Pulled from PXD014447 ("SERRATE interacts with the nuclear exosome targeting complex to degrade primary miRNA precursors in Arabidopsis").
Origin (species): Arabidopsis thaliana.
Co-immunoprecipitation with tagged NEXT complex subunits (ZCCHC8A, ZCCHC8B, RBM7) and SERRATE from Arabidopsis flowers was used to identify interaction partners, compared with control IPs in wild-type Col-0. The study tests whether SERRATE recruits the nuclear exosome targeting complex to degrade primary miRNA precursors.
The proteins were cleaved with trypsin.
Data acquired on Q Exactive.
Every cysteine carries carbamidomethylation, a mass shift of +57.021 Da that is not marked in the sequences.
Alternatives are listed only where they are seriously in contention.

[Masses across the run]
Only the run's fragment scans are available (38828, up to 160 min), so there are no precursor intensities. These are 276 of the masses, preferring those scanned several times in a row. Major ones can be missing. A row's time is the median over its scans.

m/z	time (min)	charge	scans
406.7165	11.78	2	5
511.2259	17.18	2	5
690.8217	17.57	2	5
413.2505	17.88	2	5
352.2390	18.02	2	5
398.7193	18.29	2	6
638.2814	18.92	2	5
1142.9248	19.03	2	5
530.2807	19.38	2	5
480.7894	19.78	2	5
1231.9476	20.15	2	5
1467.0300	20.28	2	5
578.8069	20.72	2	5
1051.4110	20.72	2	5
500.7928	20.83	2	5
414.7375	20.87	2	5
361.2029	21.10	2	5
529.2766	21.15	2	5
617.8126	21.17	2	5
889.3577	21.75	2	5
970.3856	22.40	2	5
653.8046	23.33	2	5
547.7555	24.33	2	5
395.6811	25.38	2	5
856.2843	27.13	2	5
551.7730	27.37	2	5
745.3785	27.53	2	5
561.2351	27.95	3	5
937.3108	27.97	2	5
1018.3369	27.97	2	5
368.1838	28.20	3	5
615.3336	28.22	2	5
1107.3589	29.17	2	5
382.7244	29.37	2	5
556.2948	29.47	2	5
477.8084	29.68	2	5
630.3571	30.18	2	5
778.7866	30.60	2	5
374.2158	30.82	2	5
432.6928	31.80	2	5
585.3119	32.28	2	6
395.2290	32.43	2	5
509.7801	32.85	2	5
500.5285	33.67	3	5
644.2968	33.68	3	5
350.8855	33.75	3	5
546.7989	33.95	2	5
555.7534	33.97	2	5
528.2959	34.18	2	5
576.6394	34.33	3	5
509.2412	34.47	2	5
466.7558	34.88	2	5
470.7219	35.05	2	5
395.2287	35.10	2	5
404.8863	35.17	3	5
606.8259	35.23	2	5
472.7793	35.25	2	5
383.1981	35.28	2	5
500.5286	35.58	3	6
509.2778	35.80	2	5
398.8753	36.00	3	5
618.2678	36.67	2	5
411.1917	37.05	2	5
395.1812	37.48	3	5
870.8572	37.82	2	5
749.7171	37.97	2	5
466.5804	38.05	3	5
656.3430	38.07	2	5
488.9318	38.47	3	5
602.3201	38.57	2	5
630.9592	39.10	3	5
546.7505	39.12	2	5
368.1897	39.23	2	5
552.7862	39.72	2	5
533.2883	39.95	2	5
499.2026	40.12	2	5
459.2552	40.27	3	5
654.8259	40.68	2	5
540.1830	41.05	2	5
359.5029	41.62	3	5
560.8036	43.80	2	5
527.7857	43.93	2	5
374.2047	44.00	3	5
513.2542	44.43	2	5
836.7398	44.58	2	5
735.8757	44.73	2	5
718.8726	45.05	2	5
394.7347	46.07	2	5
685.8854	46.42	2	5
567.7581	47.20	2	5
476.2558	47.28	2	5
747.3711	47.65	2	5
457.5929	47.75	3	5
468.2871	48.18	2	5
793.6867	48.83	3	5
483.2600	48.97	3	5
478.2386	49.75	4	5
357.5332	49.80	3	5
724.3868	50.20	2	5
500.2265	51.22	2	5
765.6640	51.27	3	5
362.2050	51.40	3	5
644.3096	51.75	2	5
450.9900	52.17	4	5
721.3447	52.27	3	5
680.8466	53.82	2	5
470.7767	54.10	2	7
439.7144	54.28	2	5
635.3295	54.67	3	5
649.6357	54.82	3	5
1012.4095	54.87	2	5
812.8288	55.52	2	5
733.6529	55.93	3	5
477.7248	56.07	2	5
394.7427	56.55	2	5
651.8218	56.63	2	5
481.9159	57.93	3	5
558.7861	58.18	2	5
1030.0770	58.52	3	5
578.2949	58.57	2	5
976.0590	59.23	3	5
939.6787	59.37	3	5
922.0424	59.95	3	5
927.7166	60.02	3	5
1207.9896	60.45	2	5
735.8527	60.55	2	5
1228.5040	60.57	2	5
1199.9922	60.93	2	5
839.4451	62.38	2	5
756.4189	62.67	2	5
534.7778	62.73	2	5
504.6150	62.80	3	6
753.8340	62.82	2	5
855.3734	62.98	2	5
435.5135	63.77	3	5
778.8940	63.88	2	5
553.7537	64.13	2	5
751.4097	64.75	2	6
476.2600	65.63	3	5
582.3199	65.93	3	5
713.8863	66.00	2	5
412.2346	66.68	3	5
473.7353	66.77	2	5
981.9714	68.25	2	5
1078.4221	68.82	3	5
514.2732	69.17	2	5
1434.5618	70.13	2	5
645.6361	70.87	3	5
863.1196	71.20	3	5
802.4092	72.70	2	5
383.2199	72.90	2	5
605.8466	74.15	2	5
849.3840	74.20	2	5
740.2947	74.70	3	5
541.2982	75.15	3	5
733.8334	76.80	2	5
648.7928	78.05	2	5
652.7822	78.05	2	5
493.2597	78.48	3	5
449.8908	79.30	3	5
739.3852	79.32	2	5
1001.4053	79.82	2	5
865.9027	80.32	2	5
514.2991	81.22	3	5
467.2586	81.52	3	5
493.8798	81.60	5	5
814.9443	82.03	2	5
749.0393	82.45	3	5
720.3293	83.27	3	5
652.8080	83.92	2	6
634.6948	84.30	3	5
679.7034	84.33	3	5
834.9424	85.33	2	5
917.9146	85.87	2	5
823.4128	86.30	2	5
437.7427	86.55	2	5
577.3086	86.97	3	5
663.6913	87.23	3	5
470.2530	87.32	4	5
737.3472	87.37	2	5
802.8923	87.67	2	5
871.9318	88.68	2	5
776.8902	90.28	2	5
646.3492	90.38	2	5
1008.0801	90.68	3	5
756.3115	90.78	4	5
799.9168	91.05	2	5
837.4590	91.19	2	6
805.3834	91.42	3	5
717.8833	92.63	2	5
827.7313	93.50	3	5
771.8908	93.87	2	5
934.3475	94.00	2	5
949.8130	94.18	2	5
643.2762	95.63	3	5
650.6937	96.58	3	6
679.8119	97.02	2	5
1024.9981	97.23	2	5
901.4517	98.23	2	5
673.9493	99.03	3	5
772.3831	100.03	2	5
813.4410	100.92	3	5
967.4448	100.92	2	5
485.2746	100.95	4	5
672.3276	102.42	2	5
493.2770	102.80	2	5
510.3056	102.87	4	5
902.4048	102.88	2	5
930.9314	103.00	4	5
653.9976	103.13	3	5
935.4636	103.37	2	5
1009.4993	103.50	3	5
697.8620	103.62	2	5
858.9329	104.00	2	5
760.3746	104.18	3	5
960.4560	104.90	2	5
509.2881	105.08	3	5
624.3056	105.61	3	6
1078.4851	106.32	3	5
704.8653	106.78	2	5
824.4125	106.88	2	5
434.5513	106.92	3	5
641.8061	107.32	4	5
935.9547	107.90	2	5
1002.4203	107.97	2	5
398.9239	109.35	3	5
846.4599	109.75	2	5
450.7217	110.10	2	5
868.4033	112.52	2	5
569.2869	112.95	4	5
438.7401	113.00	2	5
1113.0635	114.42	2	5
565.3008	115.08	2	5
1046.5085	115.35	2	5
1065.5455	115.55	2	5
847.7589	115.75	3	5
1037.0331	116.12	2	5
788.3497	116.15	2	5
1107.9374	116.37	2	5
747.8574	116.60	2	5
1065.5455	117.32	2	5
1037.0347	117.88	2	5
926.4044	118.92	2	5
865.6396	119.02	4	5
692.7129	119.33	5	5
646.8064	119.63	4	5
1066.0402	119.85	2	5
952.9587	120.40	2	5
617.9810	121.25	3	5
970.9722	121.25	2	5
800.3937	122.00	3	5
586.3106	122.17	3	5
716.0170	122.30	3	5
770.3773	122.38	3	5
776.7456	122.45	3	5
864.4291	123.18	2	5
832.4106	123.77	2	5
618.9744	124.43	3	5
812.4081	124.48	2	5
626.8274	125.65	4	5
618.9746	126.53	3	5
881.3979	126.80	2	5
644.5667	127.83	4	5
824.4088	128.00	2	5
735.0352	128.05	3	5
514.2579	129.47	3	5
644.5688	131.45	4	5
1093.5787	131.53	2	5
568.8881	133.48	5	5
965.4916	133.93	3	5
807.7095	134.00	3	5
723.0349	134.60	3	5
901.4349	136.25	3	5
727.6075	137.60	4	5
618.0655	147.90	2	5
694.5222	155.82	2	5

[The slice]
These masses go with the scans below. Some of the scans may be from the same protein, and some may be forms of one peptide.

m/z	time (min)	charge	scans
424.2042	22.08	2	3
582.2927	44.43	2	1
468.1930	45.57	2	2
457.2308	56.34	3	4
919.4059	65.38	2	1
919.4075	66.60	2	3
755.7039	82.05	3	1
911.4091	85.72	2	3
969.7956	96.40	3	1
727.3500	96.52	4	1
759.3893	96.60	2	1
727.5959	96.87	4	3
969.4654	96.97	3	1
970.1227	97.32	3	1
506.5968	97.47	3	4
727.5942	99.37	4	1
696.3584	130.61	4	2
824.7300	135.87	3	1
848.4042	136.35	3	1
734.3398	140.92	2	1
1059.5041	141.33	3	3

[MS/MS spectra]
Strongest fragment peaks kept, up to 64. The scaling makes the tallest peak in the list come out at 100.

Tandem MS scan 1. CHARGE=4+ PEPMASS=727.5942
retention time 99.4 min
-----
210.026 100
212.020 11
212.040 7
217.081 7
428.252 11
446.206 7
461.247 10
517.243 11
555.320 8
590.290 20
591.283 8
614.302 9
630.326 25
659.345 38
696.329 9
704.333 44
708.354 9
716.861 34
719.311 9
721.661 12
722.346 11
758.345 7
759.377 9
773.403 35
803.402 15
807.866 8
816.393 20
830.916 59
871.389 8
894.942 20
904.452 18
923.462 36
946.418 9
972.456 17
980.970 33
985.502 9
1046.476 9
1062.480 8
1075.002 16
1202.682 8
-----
Top candidate: AMKDAIEGMN[+0.9840]GQDLDGRSITVNEAQSR (0.99)
From: Glycine-rich RNA-binding protein 7 (RBG7, Q03250)
Assignments: 461.247 y4+ | 590.290 y5+ | 704.333 y6+ | 803.402 y7+ | 904.452 y8+ | 659.345 y12++ | 716.861 y13++ | 773.403 y14++ | 830.916 y15++ | 894.942 y16++ | 923.462 y17++ | 980.970 y18++ | 1046.476 y19++ | 1075.002 y20++ | 446.206 b4+ | 517.243 b5+ | 630.326 b6+ | 759.377 b7+ | 816.393 b8+ | 708.354 y13-NH3++ | 972.456 y18-NH3++ | 428.252 internal-KDAI

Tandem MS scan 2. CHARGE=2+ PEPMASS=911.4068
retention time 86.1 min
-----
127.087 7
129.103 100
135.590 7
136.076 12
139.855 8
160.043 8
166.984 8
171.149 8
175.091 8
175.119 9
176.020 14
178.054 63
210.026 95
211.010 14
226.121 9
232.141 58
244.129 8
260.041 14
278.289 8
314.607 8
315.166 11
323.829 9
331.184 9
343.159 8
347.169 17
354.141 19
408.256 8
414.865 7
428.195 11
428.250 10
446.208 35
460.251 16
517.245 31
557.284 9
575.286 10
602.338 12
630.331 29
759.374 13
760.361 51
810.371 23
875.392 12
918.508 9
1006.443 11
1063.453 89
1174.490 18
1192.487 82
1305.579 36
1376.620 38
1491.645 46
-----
Against scan 1, the neutral mass is about 1085.55 Da lighter. The peaks in common include that scan's b4+, b5+, b6+ and b7+.
Top candidate: AMKDAIEGMN[+0.9840]GQDLDGR (0.99)
From: Glycine-rich RNA-binding protein 7 (RBG7, Q03250)
Assignments: 175.119 y1+ | 232.141 y2+ | 347.169 y3+ | 460.251 y4+ | 575.286 y5+ | 760.361 y7+ | 875.392 y8+ | 1063.453 y10+ | 1192.487 y11+ | 1305.579 y12+ | 1376.620 y13+ | 1491.645 y14+ | 810.371 y15++ | 331.184 b3+ | 446.208 b4+ | 517.245 b5+ | 630.331 b6+ | 759.374 b7+ | 1174.490 y11-H2O+ | 428.195 b4-H2O+ | 175.091 a2+ | 602.338 a6+ | 244.129 internal-KD | 315.166 internal-KDA | 428.250 internal-KDAI

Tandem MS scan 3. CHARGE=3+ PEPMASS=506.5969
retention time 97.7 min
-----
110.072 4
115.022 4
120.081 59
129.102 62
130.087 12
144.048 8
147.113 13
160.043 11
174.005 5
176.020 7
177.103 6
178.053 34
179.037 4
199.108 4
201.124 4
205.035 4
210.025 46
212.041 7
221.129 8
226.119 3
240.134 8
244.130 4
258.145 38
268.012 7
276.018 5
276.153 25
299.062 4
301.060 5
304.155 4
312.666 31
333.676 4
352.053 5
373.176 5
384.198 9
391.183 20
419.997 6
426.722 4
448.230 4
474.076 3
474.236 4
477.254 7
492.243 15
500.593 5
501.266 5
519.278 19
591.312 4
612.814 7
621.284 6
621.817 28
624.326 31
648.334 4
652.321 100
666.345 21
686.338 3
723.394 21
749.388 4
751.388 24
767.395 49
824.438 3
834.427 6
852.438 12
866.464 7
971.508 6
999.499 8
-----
Top candidate: SRGFGFVTFKDEK (0.99)
From: Glycine-rich RNA-binding protein 7 (RBG7, Q03250) (or a close relative)
Assignments: 147.113 y1+ | 276.153 y2+ | 391.183 y3+ | 519.278 y4+ | 666.345 y5+ | 333.676 y5++ | 767.395 y6+ | 384.198 y6++ | 866.464 y7+ | 448.230 b4+ | 652.321 b6+ | 751.388 b7+ | 852.438 b8+ | 426.722 b8++ | 999.499 b9+ | 621.817 b11++ | 686.338 b12++ | 129.102 y1-H2O+ | 130.087 y1-NH3+ | 258.145 y2-H2O+ | 373.176 y3-H2O+ | 501.266 y4-H2O+ | 648.334 y5-H2O+ | 749.388 y6-H2O+ | 834.427 b8-H2O+ | 612.814 b11-H2O++ | 624.326 a6+ | 723.394 a7+ | 824.438 a8+ | 971.508 a9+ | 500.593 prec-H2O+++ | 201.124 internal-VT | 244.130 internal-KD | 492.243 internal-TFKD | 120.081 F immonium

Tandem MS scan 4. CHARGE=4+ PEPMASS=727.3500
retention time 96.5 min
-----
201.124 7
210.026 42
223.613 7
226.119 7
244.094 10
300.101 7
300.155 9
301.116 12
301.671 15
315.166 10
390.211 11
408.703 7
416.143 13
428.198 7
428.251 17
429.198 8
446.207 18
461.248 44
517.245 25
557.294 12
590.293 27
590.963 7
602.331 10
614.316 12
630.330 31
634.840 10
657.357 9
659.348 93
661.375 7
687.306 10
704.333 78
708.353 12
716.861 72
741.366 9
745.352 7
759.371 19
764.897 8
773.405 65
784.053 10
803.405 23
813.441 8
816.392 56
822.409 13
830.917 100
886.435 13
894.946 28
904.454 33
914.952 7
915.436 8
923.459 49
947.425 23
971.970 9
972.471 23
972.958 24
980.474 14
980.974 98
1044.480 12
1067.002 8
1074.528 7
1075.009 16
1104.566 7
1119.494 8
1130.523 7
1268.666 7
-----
Against scan 1, the neutral mass is about 0.98 Da lighter. The peaks in common include that scan's y7+, y8+, y12++, y13++, y14++, y15++, y16++ and y17++. Moved by the same mass, divided by the ion's charge: scan 1's y18++ to 980.474.
Top candidate: AMKDAIEGMNGQDLDGRSITVNEAQSR (0.99)
From: Glycine-rich RNA-binding protein 7 (RBG7, Q03250)
Assignments: 390.211 y3+ | 461.248 y4+ | 590.293 y5+ | 704.333 y6+ | 803.405 y7+ | 904.454 y8+ | 1104.566 y10+ | 659.348 y12++ | 716.861 y13++ | 773.405 y14++ | 830.917 y15++ | 894.946 y16++ | 923.459 y17++ | 980.474 y18++ | 446.207 b4+ | 517.245 b5+ | 630.330 b6+ | 759.371 b7+ | 816.392 b8+ | 408.703 b8++ | 947.425 b9+ | 687.306 y6-NH3+ | 886.435 y8-H2O+ | 708.353 y13-NH3++ | 764.897 y14-NH3++ | 822.409 y15-NH3++ | 914.952 y17-NH3++ | 971.970 y18-NH3++ | 1130.523 y21-NH3++ | 428.198 b4-H2O+ | 741.366 b7-H2O+ | 602.331 a6+ | 201.124 internal-SI | 244.094 internal-QD | 300.155 internal-DAI | 301.116 internal-GQD | 315.166 internal-KDA | 428.251 internal-KDAI | 429.198 internal-DAIE

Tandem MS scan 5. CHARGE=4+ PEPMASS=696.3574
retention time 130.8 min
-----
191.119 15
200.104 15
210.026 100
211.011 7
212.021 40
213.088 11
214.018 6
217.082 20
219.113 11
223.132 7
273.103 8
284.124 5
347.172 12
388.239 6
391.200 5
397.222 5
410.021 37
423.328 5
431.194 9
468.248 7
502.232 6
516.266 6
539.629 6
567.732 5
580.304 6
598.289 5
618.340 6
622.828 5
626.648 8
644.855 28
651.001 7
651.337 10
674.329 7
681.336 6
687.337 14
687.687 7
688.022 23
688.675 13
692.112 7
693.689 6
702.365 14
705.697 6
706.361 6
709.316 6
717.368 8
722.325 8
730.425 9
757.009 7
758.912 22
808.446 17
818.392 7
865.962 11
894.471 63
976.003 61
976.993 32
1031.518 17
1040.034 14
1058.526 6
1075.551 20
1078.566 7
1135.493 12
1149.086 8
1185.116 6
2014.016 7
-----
Top candidate: ALETAFAQYGDVIDSKIINDRETGR (0.90)
From: Glycine-rich RNA-binding protein 7 (RBG7, Q03250)
Assignments: 618.340 y5+ | 644.855 y11++ | 702.365 y12++ | 758.912 y13++ | 808.446 y14++ | 865.962 y15++ | 894.471 y16++ | 976.003 y17++ | 651.001 y17+++ | 1040.034 y18++ | 693.689 y18+++ | 1075.551 y19++ | 717.368 y19+++ | 1149.086 y20++ | 1031.518 y18-NH3++ | 468.248 b5-H2O+ | 347.172 internal-FAQ | 391.200 internal-TAFA | 502.232 internal-DRET | 651.337 y17+++ isotope

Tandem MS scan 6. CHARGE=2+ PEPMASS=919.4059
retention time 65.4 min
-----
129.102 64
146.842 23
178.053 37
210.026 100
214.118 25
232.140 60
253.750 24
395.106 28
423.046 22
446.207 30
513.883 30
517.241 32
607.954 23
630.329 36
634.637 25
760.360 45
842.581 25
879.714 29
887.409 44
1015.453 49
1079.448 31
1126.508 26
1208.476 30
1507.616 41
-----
Compared with scan 2, the neutral mass is about 16.00 Da heavier. Shared peaks include that scan's b4+, b5+, b6+, y2+ and y7+. Moved by the same mass: scan 2's y10+ to 1079.448, y11+ to 1208.476, y14+ to 1507.616.
Top candidate: AMKDAIEGM[+15.9949]N[+0.9840]GQDLDGR (0.90)
From: Glycine-rich RNA-binding protein 7 (RBG7, Q03250)
Assignments: 232.140 y2+ | 760.360 y7+ | 1079.448 y10+ | 1208.476 y11+ | 1507.616 y14+ | 446.207 b4+ | 517.241 b5+ | 630.329 b6+ | 887.409 prec-CH4SO++

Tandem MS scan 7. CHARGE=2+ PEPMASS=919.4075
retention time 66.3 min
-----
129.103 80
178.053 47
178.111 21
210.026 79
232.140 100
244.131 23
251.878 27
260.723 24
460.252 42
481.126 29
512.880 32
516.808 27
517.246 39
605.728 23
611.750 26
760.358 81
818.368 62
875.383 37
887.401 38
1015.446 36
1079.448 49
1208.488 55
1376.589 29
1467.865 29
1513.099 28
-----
The same precursor as scan 6. The peaks in common include that scan's b5+, y2+, y7+, y10+ and y11+.
Top candidate: AMKDAIEGM[+15.9949]N[+0.9840]GQDLDGR (0.99)
From: Glycine-rich RNA-binding protein 7 (RBG7, Q03250)
Assignments: 232.140 y2+ | 460.252 y4+ | 760.358 y7+ | 875.383 y8+ | 1079.448 y10+ | 1208.488 y11+ | 818.368 y15++ | 517.246 b5+ | 1015.446 y10-CH4SO+ | 244.131 internal-KD

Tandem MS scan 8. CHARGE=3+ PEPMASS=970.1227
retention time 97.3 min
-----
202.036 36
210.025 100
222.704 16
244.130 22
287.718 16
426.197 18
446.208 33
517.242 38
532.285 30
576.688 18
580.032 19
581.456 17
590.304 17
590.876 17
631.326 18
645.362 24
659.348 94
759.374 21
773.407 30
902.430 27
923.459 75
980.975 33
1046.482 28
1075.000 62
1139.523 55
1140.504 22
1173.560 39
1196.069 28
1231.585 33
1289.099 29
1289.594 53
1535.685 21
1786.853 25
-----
Top candidate: AMKDAIEGMN[+0.9840]GQDLDGRSITVNEAQSR as its M+1 isotope (0.90)
From: Glycine-rich RNA-binding protein 7 (RBG7, Q03250)
Assignments: 659.348 y12++ | 773.407 y14++ | 923.459 y17++ | 980.975 y18++ | 1046.482 y19++ | 1075.000 y20++ | 1139.523 y21++ | 1196.069 y22++ | 1231.585 y23++ | 1289.099 y24++ | 902.430 y25+++ | 446.208 b4+ | 517.242 b5+ | 759.374 b7+ | 244.130 internal-KD | 1289.594 y24++ isotope

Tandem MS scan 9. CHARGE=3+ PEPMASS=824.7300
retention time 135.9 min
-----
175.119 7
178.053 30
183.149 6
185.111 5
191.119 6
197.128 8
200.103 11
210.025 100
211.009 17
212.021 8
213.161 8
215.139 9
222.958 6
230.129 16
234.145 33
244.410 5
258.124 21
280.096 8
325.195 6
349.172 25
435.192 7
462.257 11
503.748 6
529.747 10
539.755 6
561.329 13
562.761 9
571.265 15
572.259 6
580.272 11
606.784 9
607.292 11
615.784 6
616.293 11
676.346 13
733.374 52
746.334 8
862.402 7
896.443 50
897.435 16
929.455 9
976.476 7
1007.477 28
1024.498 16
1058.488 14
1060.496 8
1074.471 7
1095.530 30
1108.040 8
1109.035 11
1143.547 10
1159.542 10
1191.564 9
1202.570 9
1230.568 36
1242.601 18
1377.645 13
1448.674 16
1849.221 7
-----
Top candidate: WATDDRALETAFAQYGDVIDSK (0.99)
From: Glycine-rich RNA-binding protein 7 (RBG7, Q03250)
Assignments: 234.145 y2+ | 349.172 y3+ | 462.257 y4+ | 561.329 y5+ | 676.346 y6+ | 733.374 y7+ | 896.443 y8+ | 1024.498 y9+ | 1095.530 y10+ | 1242.601 y11+ | 1108.040 y20++ | 1143.547 y21++ | 258.124 b2+ | 929.455 b8+ | 1058.488 b9+ | 529.747 b9++ | 1159.542 b10+ | 580.272 b10++ | 1230.568 b11+ | 615.784 b11++ | 1377.645 b12+ | 1448.674 b13+ | 1007.477 y9-NH3+ | 503.748 y9-H2O++ | 539.755 y10-NH3++ | 571.265 b10-H2O++ | 606.784 b11-H2O++ | 230.129 a2+ | 200.103 internal-AQ | 213.161 internal-VI | 607.292 b11-H2O++ isotope

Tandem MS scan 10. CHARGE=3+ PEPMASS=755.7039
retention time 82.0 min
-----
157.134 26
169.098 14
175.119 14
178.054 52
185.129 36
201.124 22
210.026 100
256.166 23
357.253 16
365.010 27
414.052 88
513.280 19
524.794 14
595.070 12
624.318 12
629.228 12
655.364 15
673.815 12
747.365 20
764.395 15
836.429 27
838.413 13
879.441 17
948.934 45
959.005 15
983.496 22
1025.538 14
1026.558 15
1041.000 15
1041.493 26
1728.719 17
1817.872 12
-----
Top candidate: IAAICNDANVEKSDQQFVSR (0.90)
From: Calcium-transporting ATPase 4, endoplasmic reticulum-type (ECA4, Q9XES1)
Assignments: 175.119 y1+ | 764.395 y6+ | 879.441 y7+ | 948.934 y16++ | 1041.000 y18++ | 185.129 b2+ | 256.166 b3+ | 157.134 a2+ | 1041.493 y18++ isotope

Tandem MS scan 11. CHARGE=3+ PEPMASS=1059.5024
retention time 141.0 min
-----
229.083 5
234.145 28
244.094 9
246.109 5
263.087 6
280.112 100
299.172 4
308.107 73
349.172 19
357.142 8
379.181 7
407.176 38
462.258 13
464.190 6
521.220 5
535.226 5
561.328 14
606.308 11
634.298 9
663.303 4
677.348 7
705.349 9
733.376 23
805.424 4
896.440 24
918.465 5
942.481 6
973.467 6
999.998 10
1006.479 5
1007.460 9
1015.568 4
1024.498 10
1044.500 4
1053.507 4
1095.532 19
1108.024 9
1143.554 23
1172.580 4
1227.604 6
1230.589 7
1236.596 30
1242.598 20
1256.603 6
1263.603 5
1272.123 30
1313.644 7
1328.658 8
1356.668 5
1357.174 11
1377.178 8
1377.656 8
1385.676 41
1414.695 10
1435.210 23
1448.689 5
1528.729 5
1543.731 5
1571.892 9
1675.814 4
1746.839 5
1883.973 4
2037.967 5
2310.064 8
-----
Relative to scan 9, the neutral mass is about 704.32 Da heavier. Shared peaks include scan 9's y5+, y7+, y8+, y9+, y10+, y11+, y20++ and y21++.
Top candidate: CFVGGLAWATDDRALETAFAQYGDVIDSK (0.99)
From: Glycine-rich RNA-binding protein 7 (RBG7, Q03250)
Assignments: 234.145 y2+ | 349.172 y3+ | 462.258 y4+ | 561.328 y5+ | 733.376 y7+ | 896.440 y8+ | 1024.498 y9+ | 1095.532 y10+ | 1242.598 y11+ | 1313.644 y12+ | 1414.695 y13+ | 1543.731 y14+ | 1883.973 y17+ | 942.481 y17++ | 999.998 y18++ | 1108.024 y20++ | 1143.554 y21++ | 1236.596 y22++ | 1272.123 y23++ | 1328.658 y24++ | 1357.174 y25++ | 1385.676 y26++ | 1435.210 y27++ | 308.107 b2+ | 407.176 b3+ | 464.190 b4+ | 521.220 b5+ | 634.298 b6+ | 705.349 b7+ | 1006.479 y9-H2O+ | 1007.460 y9-NH3+ | 1227.604 y22-H2O++ | 1263.603 y23-NH3++ | 1377.178 y26-NH3++ | 280.112 a2+ | 379.181 a3+ | 606.308 a6+ | 677.348 a7+ | 1053.507 prec-H2O+++ | 299.172 internal-GGLA

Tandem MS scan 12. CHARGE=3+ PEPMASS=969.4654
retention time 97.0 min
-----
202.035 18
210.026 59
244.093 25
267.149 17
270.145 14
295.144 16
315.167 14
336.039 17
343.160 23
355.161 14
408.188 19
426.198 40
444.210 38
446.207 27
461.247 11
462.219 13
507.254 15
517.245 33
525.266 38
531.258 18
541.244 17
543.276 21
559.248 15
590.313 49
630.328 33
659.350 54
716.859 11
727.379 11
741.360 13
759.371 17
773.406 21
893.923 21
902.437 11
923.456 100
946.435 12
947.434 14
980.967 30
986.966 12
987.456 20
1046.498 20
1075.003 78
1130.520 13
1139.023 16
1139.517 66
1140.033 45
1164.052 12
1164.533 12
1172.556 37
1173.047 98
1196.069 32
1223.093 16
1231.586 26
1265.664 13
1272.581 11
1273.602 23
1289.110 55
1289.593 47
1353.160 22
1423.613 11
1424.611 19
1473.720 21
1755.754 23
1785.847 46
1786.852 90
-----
The same neutral mass as scan 4, at another charge and at about the same time. Shared peaks include that scan's b6+, b7+, b9+, y4+, y12++, y13++, y14++ and y17++.
Top candidate: AMKDAIEGMNGQDLDGRSITVNEAQSR (0.90)
From: Glycine-rich RNA-binding protein 7 (RBG7, Q03250)
Assignments: 461.247 y4+ | 659.350 y12++ | 716.859 y13++ | 773.406 y14++ | 923.456 y17++ | 1139.023 y21++ | 446.207 b4+ | 517.245 b5+ | 630.328 b6+ | 759.371 b7+ | 947.434 b9+ | 444.210 y8-NH3++ | 1130.520 y21-NH3++ | 741.360 b7-H2O+ | 315.167 internal-KDA | 343.160 internal-VNE

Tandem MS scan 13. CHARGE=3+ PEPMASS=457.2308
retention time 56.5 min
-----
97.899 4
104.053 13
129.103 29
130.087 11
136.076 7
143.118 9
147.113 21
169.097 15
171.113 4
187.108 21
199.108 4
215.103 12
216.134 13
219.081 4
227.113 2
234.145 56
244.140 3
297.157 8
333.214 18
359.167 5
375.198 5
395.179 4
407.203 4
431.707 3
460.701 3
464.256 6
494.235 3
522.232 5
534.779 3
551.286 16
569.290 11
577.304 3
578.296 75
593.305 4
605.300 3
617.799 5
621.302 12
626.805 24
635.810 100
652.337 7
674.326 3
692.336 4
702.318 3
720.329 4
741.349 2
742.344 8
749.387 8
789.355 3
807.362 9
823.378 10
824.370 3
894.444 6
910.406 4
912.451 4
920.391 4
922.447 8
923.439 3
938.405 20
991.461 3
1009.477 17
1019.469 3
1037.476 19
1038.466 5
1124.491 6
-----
Top candidate: TGTLTTNQM[+15.9949]AVSK as its M+2 isotope (0.60); else TGTLTTN[+0.9840]QM[+15.9949]AVSK as its M+1 isotope (0.25); else TGTLTTNQ[+0.9840]M[+15.9949]AVSK as its M+1 isotope (0.05)
Deamidation and a 13C precursor both add about 1 Da.
From: Calcium-transporting ATPase 4, endoplasmic reticulum-type (ECA4, Q9XES1) (or a close relative)
Assignments, taking the likeliest candidate: 147.113 y1+ | 234.145 y2+ | 333.214 y3+ | 551.286 y5+ | 894.444 y8+ | 129.103 y1-H2O+ | 130.087 y1-NH3+ | 216.134 y2-H2O+ | 104.053 M immonium

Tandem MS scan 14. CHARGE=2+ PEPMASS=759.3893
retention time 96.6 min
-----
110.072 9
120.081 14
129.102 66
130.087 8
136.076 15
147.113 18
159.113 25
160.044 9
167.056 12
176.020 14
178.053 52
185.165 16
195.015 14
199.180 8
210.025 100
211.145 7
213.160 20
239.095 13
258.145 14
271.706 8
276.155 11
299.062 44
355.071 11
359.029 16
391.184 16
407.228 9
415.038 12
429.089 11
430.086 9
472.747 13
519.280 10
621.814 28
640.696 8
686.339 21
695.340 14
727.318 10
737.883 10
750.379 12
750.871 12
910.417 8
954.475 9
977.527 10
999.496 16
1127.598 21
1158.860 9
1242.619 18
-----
The same neutral mass as scan 3, at another charge. The peaks in common include that scan's b9+, b11++, b12++, y1+, y2+, y3+ and y4+.
Top candidate: SRGFGFVTFKDEK (0.90)
From: Glycine-rich RNA-binding protein 7 (RBG7, Q03250) (or a close relative)
Assignments: 147.113 y1+ | 276.155 y2+ | 391.184 y3+ | 519.280 y4+ | 999.496 b9+ | 1127.598 b10+ | 1242.619 b11+ | 621.814 b11++ | 686.339 b12++ | 129.102 y1-H2O+ | 130.087 y1-NH3+ | 258.145 y2-H2O+ | 750.379 prec-H2O++ | 750.871 prec-NH3++ | 120.081 F immonium

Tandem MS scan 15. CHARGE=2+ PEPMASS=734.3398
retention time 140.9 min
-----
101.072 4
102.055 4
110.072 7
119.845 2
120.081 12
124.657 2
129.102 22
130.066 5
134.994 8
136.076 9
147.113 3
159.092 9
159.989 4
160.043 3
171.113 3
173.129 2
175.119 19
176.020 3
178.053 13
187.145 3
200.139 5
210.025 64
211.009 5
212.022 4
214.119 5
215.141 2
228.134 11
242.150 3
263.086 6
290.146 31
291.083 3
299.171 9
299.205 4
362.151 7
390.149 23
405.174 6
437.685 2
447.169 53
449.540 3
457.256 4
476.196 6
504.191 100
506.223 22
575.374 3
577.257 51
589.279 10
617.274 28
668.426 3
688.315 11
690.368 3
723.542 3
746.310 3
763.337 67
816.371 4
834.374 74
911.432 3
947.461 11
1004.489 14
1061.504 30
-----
Top candidate: CFVGGLAWATDDR (0.99)
From: Glycine-rich RNA-binding protein 7 (RBG7, Q03250)
Assignments: 175.119 y1+ | 290.146 y2+ | 405.174 y3+ | 506.223 y4+ | 577.257 y5+ | 763.337 y6+ | 834.374 y7+ | 947.461 y8+ | 1004.489 y9+ | 1061.504 y10+ | 746.310 y6-NH3+ | 816.371 y7-H2O+ | 171.113 internal-GL | 214.119 internal-VGG | 228.134 internal-GGL | 242.150 internal-GLA | 299.171 internal-GGLA | 120.081 F immonium | 159.092 W immonium

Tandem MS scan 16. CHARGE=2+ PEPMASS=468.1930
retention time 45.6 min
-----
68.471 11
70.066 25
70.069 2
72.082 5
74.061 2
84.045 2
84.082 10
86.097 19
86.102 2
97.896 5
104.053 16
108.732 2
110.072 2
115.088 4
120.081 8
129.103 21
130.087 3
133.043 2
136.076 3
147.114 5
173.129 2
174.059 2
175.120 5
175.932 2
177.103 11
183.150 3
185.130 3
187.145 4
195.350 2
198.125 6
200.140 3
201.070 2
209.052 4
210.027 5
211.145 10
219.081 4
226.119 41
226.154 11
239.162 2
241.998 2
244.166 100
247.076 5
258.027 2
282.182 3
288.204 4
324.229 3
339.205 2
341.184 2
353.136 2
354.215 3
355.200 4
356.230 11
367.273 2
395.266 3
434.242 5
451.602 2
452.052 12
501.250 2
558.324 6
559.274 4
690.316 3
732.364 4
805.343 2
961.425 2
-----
Top candidate: MDMGPCPK (0.95)
From: LUC7 related protein (UNE6, A0A1I9LRM4)
Assignments: 147.114 y1+ | 244.166 y2+ | 501.250 y4+ | 247.076 b2+ | 129.103 y1-H2O+ | 130.087 y1-NH3+ | 226.154 y2-H2O+ | 219.081 a2+ | 70.066 P immonium | 84.082 K-NH3 immonium | 104.053 M immonium | 133.043 C(cam) immonium

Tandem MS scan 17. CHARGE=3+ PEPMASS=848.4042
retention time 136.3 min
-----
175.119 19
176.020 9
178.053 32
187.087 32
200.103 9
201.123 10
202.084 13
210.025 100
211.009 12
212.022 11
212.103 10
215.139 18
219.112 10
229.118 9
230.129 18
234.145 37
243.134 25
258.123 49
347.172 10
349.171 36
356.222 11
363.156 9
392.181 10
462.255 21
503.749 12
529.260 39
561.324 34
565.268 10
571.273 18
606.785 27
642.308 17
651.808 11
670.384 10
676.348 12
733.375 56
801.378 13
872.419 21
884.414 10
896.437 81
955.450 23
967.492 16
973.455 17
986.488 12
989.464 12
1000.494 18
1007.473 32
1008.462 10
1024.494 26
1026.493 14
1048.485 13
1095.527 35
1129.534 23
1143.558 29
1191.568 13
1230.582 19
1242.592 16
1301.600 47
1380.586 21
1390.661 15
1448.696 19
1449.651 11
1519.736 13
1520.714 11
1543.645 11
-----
Compared with scan 9, this peptide measures about 71.02 Da heavier. Shared peaks include that scan's y5+, y6+, y7+, y8+, y9+, y10+, y11+ and y21++. Shifted by that mass, divided by the ion's charge: that scan's b8+ to 1000.494 (b9+ here), b9+ to 1129.534 (b10+ here), b9++ to 565.268 (b10++ here), b10+ to 1230.582 (b11+ here), b11+ to 1301.600 (b12+ here).
Top candidate: AWATDDRALETAFAQYGDVIDSK (0.99)
From: Glycine-rich RNA-binding protein 7 (RBG7, Q03250)
Assignments: 234.145 y2+ | 349.171 y3+ | 462.255 y4+ | 561.324 y5+ | 676.348 y6+ | 733.375 y7+ | 896.437 y8+ | 1024.494 y9+ | 1095.527 y10+ | 1242.592 y11+ | 1143.558 y21++ | 258.123 b2+ | 1000.494 b9+ | 1129.534 b10+ | 565.268 b10++ | 1230.582 b11+ | 1301.600 b12+ | 1448.696 b13+ | 1519.736 b14+ | 1007.473 y9-NH3+ | 503.749 y9-H2O++ | 1048.485 y19-H2O++ | 606.785 b11-H2O++ | 642.308 b12-H2O++ | 230.129 a2+ | 200.103 internal-AQ | 201.123 internal-ID-CO | 215.139 internal-LE-CO | 219.112 internal-AF | 229.118 internal-ID | 243.134 internal-LE | 347.172 internal-FAQ

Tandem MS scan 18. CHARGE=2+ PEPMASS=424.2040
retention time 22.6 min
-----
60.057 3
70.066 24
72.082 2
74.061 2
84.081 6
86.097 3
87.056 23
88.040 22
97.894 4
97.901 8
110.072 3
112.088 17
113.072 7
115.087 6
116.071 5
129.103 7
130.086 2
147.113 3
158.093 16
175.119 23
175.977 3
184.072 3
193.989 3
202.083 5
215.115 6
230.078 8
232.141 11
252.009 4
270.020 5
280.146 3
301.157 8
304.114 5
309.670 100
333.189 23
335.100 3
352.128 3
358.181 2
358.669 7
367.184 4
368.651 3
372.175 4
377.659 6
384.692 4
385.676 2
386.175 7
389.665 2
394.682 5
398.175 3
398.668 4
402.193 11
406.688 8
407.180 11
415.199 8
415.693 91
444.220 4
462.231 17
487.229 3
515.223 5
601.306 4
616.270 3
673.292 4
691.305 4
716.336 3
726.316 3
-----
Top candidate: NDRETGR (0.99)
From: Glycine-rich RNA-binding protein 7 (RBG7, Q03250)
Assignments: 175.119 y1+ | 232.141 y2+ | 333.189 y3+ | 462.231 y4+ | 309.670 y5++ | 367.184 y6++ | 230.078 b2+ | 386.175 b3+ | 515.223 b4+ | 616.270 b5+ | 673.292 b6+ | 158.093 y1-NH3+ | 215.115 y2-NH3+ | 444.220 y4-H2O+ | 601.306 y5-NH3+ | 301.157 y5-NH3++ | 716.336 y6-NH3+ | 358.669 y6-NH3++ | 87.056 a1+ | 202.083 a2+ | 358.181 a3+ | 487.229 a4+ | 415.199 prec-H2O++ | 415.693 prec-NH3++ | 74.061 T immonium | 88.040 D immonium | 112.088 R-NH3 immonium

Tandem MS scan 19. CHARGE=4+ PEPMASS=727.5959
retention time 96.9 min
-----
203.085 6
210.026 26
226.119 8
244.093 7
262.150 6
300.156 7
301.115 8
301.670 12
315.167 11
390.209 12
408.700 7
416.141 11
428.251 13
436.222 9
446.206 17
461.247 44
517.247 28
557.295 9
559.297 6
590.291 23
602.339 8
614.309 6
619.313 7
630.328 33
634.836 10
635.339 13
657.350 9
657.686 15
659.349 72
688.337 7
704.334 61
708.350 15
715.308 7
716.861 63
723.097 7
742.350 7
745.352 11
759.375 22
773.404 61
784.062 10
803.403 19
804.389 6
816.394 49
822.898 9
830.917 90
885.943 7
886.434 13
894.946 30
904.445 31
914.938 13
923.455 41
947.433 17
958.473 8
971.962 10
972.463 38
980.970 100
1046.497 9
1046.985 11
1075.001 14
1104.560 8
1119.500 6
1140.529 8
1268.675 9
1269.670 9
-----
Same precursor as scan 1, but 2 min earlier. The peaks in common include scan 1's y13++, y14++, y15++, y16++, y17++, y18++, y19++ and y20++.
Top candidate: AMKDAIEGMN[+0.9840]GQDLDGRSITVNEAQSR (0.99)
From: Glycine-rich RNA-binding protein 7 (RBG7, Q03250)
Assignments: 262.150 y2+ | 390.209 y3+ | 461.247 y4+ | 590.291 y5+ | 704.334 y6+ | 803.403 y7+ | 904.445 y8+ | 1104.560 y10+ | 659.349 y12++ | 716.861 y13++ | 773.404 y14++ | 830.917 y15++ | 894.946 y16++ | 923.455 y17++ | 980.970 y18++ | 1046.497 y19++ | 1075.001 y20++ | 203.085 b2+ | 446.206 b4+ | 517.247 b5+ | 630.328 b6+ | 759.375 b7+ | 816.394 b8+ | 408.700 b8++ | 947.433 b9+ | 886.434 y8-H2O+ | 708.350 y13-NH3++ | 885.943 y16-H2O++ | 914.938 y17-NH3++ | 971.962 y18-H2O++ | 972.463 y18-NH3++ | 742.350 b7-NH3+ | 723.097 prec-H2O++++ | 244.093 internal-QD | 300.156 internal-DAI | 301.115 internal-N[+0.9840]GQ | 315.167 internal-KDA | 416.141 internal-N[+0.9840]GQD | 428.251 internal-KDAI

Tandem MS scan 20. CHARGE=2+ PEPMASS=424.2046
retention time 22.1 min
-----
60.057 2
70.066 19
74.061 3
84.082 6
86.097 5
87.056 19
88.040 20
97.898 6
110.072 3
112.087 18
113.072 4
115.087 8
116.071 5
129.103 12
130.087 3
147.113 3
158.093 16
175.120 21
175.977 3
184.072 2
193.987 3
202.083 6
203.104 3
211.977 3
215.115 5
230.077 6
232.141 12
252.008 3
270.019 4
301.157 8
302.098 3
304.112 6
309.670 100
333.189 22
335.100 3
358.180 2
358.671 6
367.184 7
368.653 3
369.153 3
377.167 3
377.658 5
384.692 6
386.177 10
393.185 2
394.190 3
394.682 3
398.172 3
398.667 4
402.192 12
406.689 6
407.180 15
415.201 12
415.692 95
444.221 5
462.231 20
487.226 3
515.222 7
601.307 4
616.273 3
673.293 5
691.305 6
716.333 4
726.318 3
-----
The same precursor as scan 18 and at about the same time. Shared peaks include scan 18's b5+, b6+, y1+, y2+, y3+, y4+, y5++ and y6++.
Top candidate: NDRETGR (0.99)
From: Glycine-rich RNA-binding protein 7 (RBG7, Q03250)
Assignments: 175.120 y1+ | 232.141 y2+ | 333.189 y3+ | 462.231 y4+ | 309.670 y5++ | 367.184 y6++ | 230.077 b2+ | 386.177 b3+ | 515.222 b4+ | 616.273 b5+ | 673.293 b6+ | 158.093 y1-NH3+ | 215.115 y2-NH3+ | 444.221 y4-H2O+ | 601.307 y5-NH3+ | 301.157 y5-NH3++ | 716.333 y6-NH3+ | 358.671 y6-NH3++ | 369.153 b3-NH3+ | 87.056 a1+ | 202.083 a2+ | 487.226 a4+ | 415.201 prec-H2O++ | 415.692 prec-NH3++ | 74.061 T immonium | 88.040 D immonium | 112.087 R-NH3 immonium

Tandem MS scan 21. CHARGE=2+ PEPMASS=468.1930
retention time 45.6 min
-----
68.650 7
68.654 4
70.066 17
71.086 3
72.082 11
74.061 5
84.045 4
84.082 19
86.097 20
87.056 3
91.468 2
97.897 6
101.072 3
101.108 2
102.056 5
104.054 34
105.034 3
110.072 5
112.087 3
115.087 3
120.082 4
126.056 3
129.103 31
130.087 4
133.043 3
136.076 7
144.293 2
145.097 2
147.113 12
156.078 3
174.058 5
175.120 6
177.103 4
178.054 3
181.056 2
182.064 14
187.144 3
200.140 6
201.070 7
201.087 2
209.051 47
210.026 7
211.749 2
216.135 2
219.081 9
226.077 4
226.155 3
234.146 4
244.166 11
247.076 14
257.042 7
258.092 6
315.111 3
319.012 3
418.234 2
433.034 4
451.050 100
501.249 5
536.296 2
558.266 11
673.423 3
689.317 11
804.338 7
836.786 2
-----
Same precursor as scan 16 and at about the same time. Shared peaks include scan 16's b2+, y1+, y2+ and y4+.
Top candidate: MDMGPCPK (0.99)
From: LUC7 related protein (UNE6, A0A1I9LRM4)
Assignments: 147.113 y1+ | 244.166 y2+ | 501.249 y4+ | 558.266 y5+ | 689.317 y6+ | 804.338 y7+ | 247.076 b2+ | 129.103 y1-H2O+ | 130.087 y1-NH3+ | 226.155 y2-H2O+ | 219.081 a2+ | 315.111 internal-GPC | 70.066 P immonium | 84.082 K-NH3 immonium | 101.108 K immonium | 104.054 M immonium | 133.043 C(cam) immonium

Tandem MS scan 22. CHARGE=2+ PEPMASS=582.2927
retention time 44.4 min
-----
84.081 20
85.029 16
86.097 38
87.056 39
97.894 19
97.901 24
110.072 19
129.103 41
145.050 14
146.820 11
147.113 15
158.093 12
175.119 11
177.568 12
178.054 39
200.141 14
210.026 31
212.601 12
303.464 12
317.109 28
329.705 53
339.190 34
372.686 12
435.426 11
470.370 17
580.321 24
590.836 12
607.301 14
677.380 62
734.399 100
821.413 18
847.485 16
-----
Top candidate: SDNIGPPPPNR (0.99)
From: NF-X1-type zinc finger protein NFXL1 (NFXL1, Q9SY59)
Assignments: 175.119 y1+ | 580.321 y5+ | 677.380 y6+ | 339.190 y6++ | 734.399 y7+ | 847.485 y8+ | 317.109 b3+ | 158.093 y1-NH3+ | 86.097 L/I immonium | 87.056 N immonium

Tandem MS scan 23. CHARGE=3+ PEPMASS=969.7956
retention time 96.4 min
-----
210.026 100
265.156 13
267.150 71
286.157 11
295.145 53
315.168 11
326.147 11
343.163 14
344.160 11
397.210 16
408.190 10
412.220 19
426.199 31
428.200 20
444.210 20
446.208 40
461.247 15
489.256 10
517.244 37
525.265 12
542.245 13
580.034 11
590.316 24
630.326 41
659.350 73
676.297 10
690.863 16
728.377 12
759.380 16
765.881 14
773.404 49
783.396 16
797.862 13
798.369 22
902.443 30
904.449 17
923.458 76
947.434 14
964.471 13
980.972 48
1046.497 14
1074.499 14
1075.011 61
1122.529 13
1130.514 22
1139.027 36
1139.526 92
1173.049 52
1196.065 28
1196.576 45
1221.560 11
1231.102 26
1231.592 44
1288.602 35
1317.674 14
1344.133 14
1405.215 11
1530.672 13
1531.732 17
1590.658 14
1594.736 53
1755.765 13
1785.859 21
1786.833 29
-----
Same neutral mass as scan 19, at another charge and at about the same time. Shared peaks include scan 19's y4+, y8+, y12++, y14++, y17++, y18++, y19++ and y20++.
Top candidate: AMKDAIEGMN[+0.9840]GQDLDGRSITVNEAQSR (0.90)
From: Glycine-rich RNA-binding protein 7 (RBG7, Q03250)
Assignments: 461.247 y4+ | 904.449 y8+ | 1317.674 y12+ | 659.350 y12++ | 773.404 y14++ | 923.458 y17++ | 980.972 y18++ | 1046.497 y19++ | 1075.011 y20++ | 1139.526 y21++ | 1196.065 y22++ | 1231.592 y23++ | 446.208 b4+ | 517.244 b5+ | 630.326 b6+ | 759.380 b7+ | 947.434 b9+ | 344.160 y6-NH3++ | 444.210 y8-NH3++ | 1130.514 y21-H2O++ | 1344.133 y25-H2O++ | 428.200 b4-H2O+ | 315.168 internal-KDA | 343.163 internal-VNE | 1196.576 y22++ isotope

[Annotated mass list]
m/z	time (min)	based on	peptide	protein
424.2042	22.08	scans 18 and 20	NDRETGR	RBG7
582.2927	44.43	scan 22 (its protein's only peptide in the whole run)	SDNIGPPPPNR	NFXL1 (rests on one peptide)
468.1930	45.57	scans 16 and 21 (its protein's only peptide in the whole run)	MDMGPCPK	UNE6 (rests on one peptide)
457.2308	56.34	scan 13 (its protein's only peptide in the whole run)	TGTLTTNQM[+15.9949]AVSK as its M+2 isotope (uncertain)	ECA4 (or a close relative) (rests on one peptide)
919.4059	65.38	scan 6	AMKDAIEGM[+15.9949]N[+0.9840]GQDLDGR	RBG7
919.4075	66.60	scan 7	AMKDAIEGM[+15.9949]N[+0.9840]GQDLDGR	RBG7
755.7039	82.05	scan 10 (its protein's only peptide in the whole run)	IAAICNDANVEKSDQQFVSR	ECA4 (rests on one peptide)
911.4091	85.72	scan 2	AMKDAIEGMN[+0.9840]GQDLDGR	RBG7
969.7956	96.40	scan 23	AMKDAIEGMN[+0.9840]GQDLDGRSITVNEAQSR	RBG7
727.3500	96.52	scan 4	AMKDAIEGMNGQDLDGRSITVNEAQSR	RBG7
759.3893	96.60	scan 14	SRGFGFVTFKDEK	RBG7 (or a close relative)
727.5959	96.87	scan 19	AMKDAIEGMN[+0.9840]GQDLDGRSITVNEAQSR	RBG7
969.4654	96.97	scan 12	AMKDAIEGMNGQDLDGRSITVNEAQSR	RBG7
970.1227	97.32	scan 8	AMKDAIEGMN[+0.9840]GQDLDGRSITVNEAQSR as its M+1 isotope	RBG7
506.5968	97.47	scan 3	SRGFGFVTFKDEK	RBG7 (or a close relative)
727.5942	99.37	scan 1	AMKDAIEGMN[+0.9840]GQDLDGRSITVNEAQSR	RBG7
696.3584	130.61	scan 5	ALETAFAQYGDVIDSKIINDRETGR	RBG7
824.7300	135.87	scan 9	WATDDRALETAFAQYGDVIDSK	RBG7
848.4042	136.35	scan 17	AWATDDRALETAFAQYGDVIDSK	RBG7
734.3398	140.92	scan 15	CFVGGLAWATDDR	RBG7
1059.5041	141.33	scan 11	CFVGGLAWATDDRALETAFAQYGDVIDSK	RBG7

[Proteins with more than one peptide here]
- Scans 1, 2, 3, 4, 5, 6, 7, 8, 9, 11, 12, 14, 15, 17, 18, 19, 20 and 23: 9 peptides of Glycine-rich RNA-binding protein 7 (RBG7, Q03250). These scans cover residues 10-87 of its 176 residues. 1 of the peptides could also come from a close relative.
- Scans 10 and 13: 2 peptides of Calcium-transporting ATPase 4, endoplasmic reticulum-type (ECA4, Q9XES1). These scans cover residues 385-397 and 443-462 of its 1061 residues. 1 of the peptides could also come from a close relative.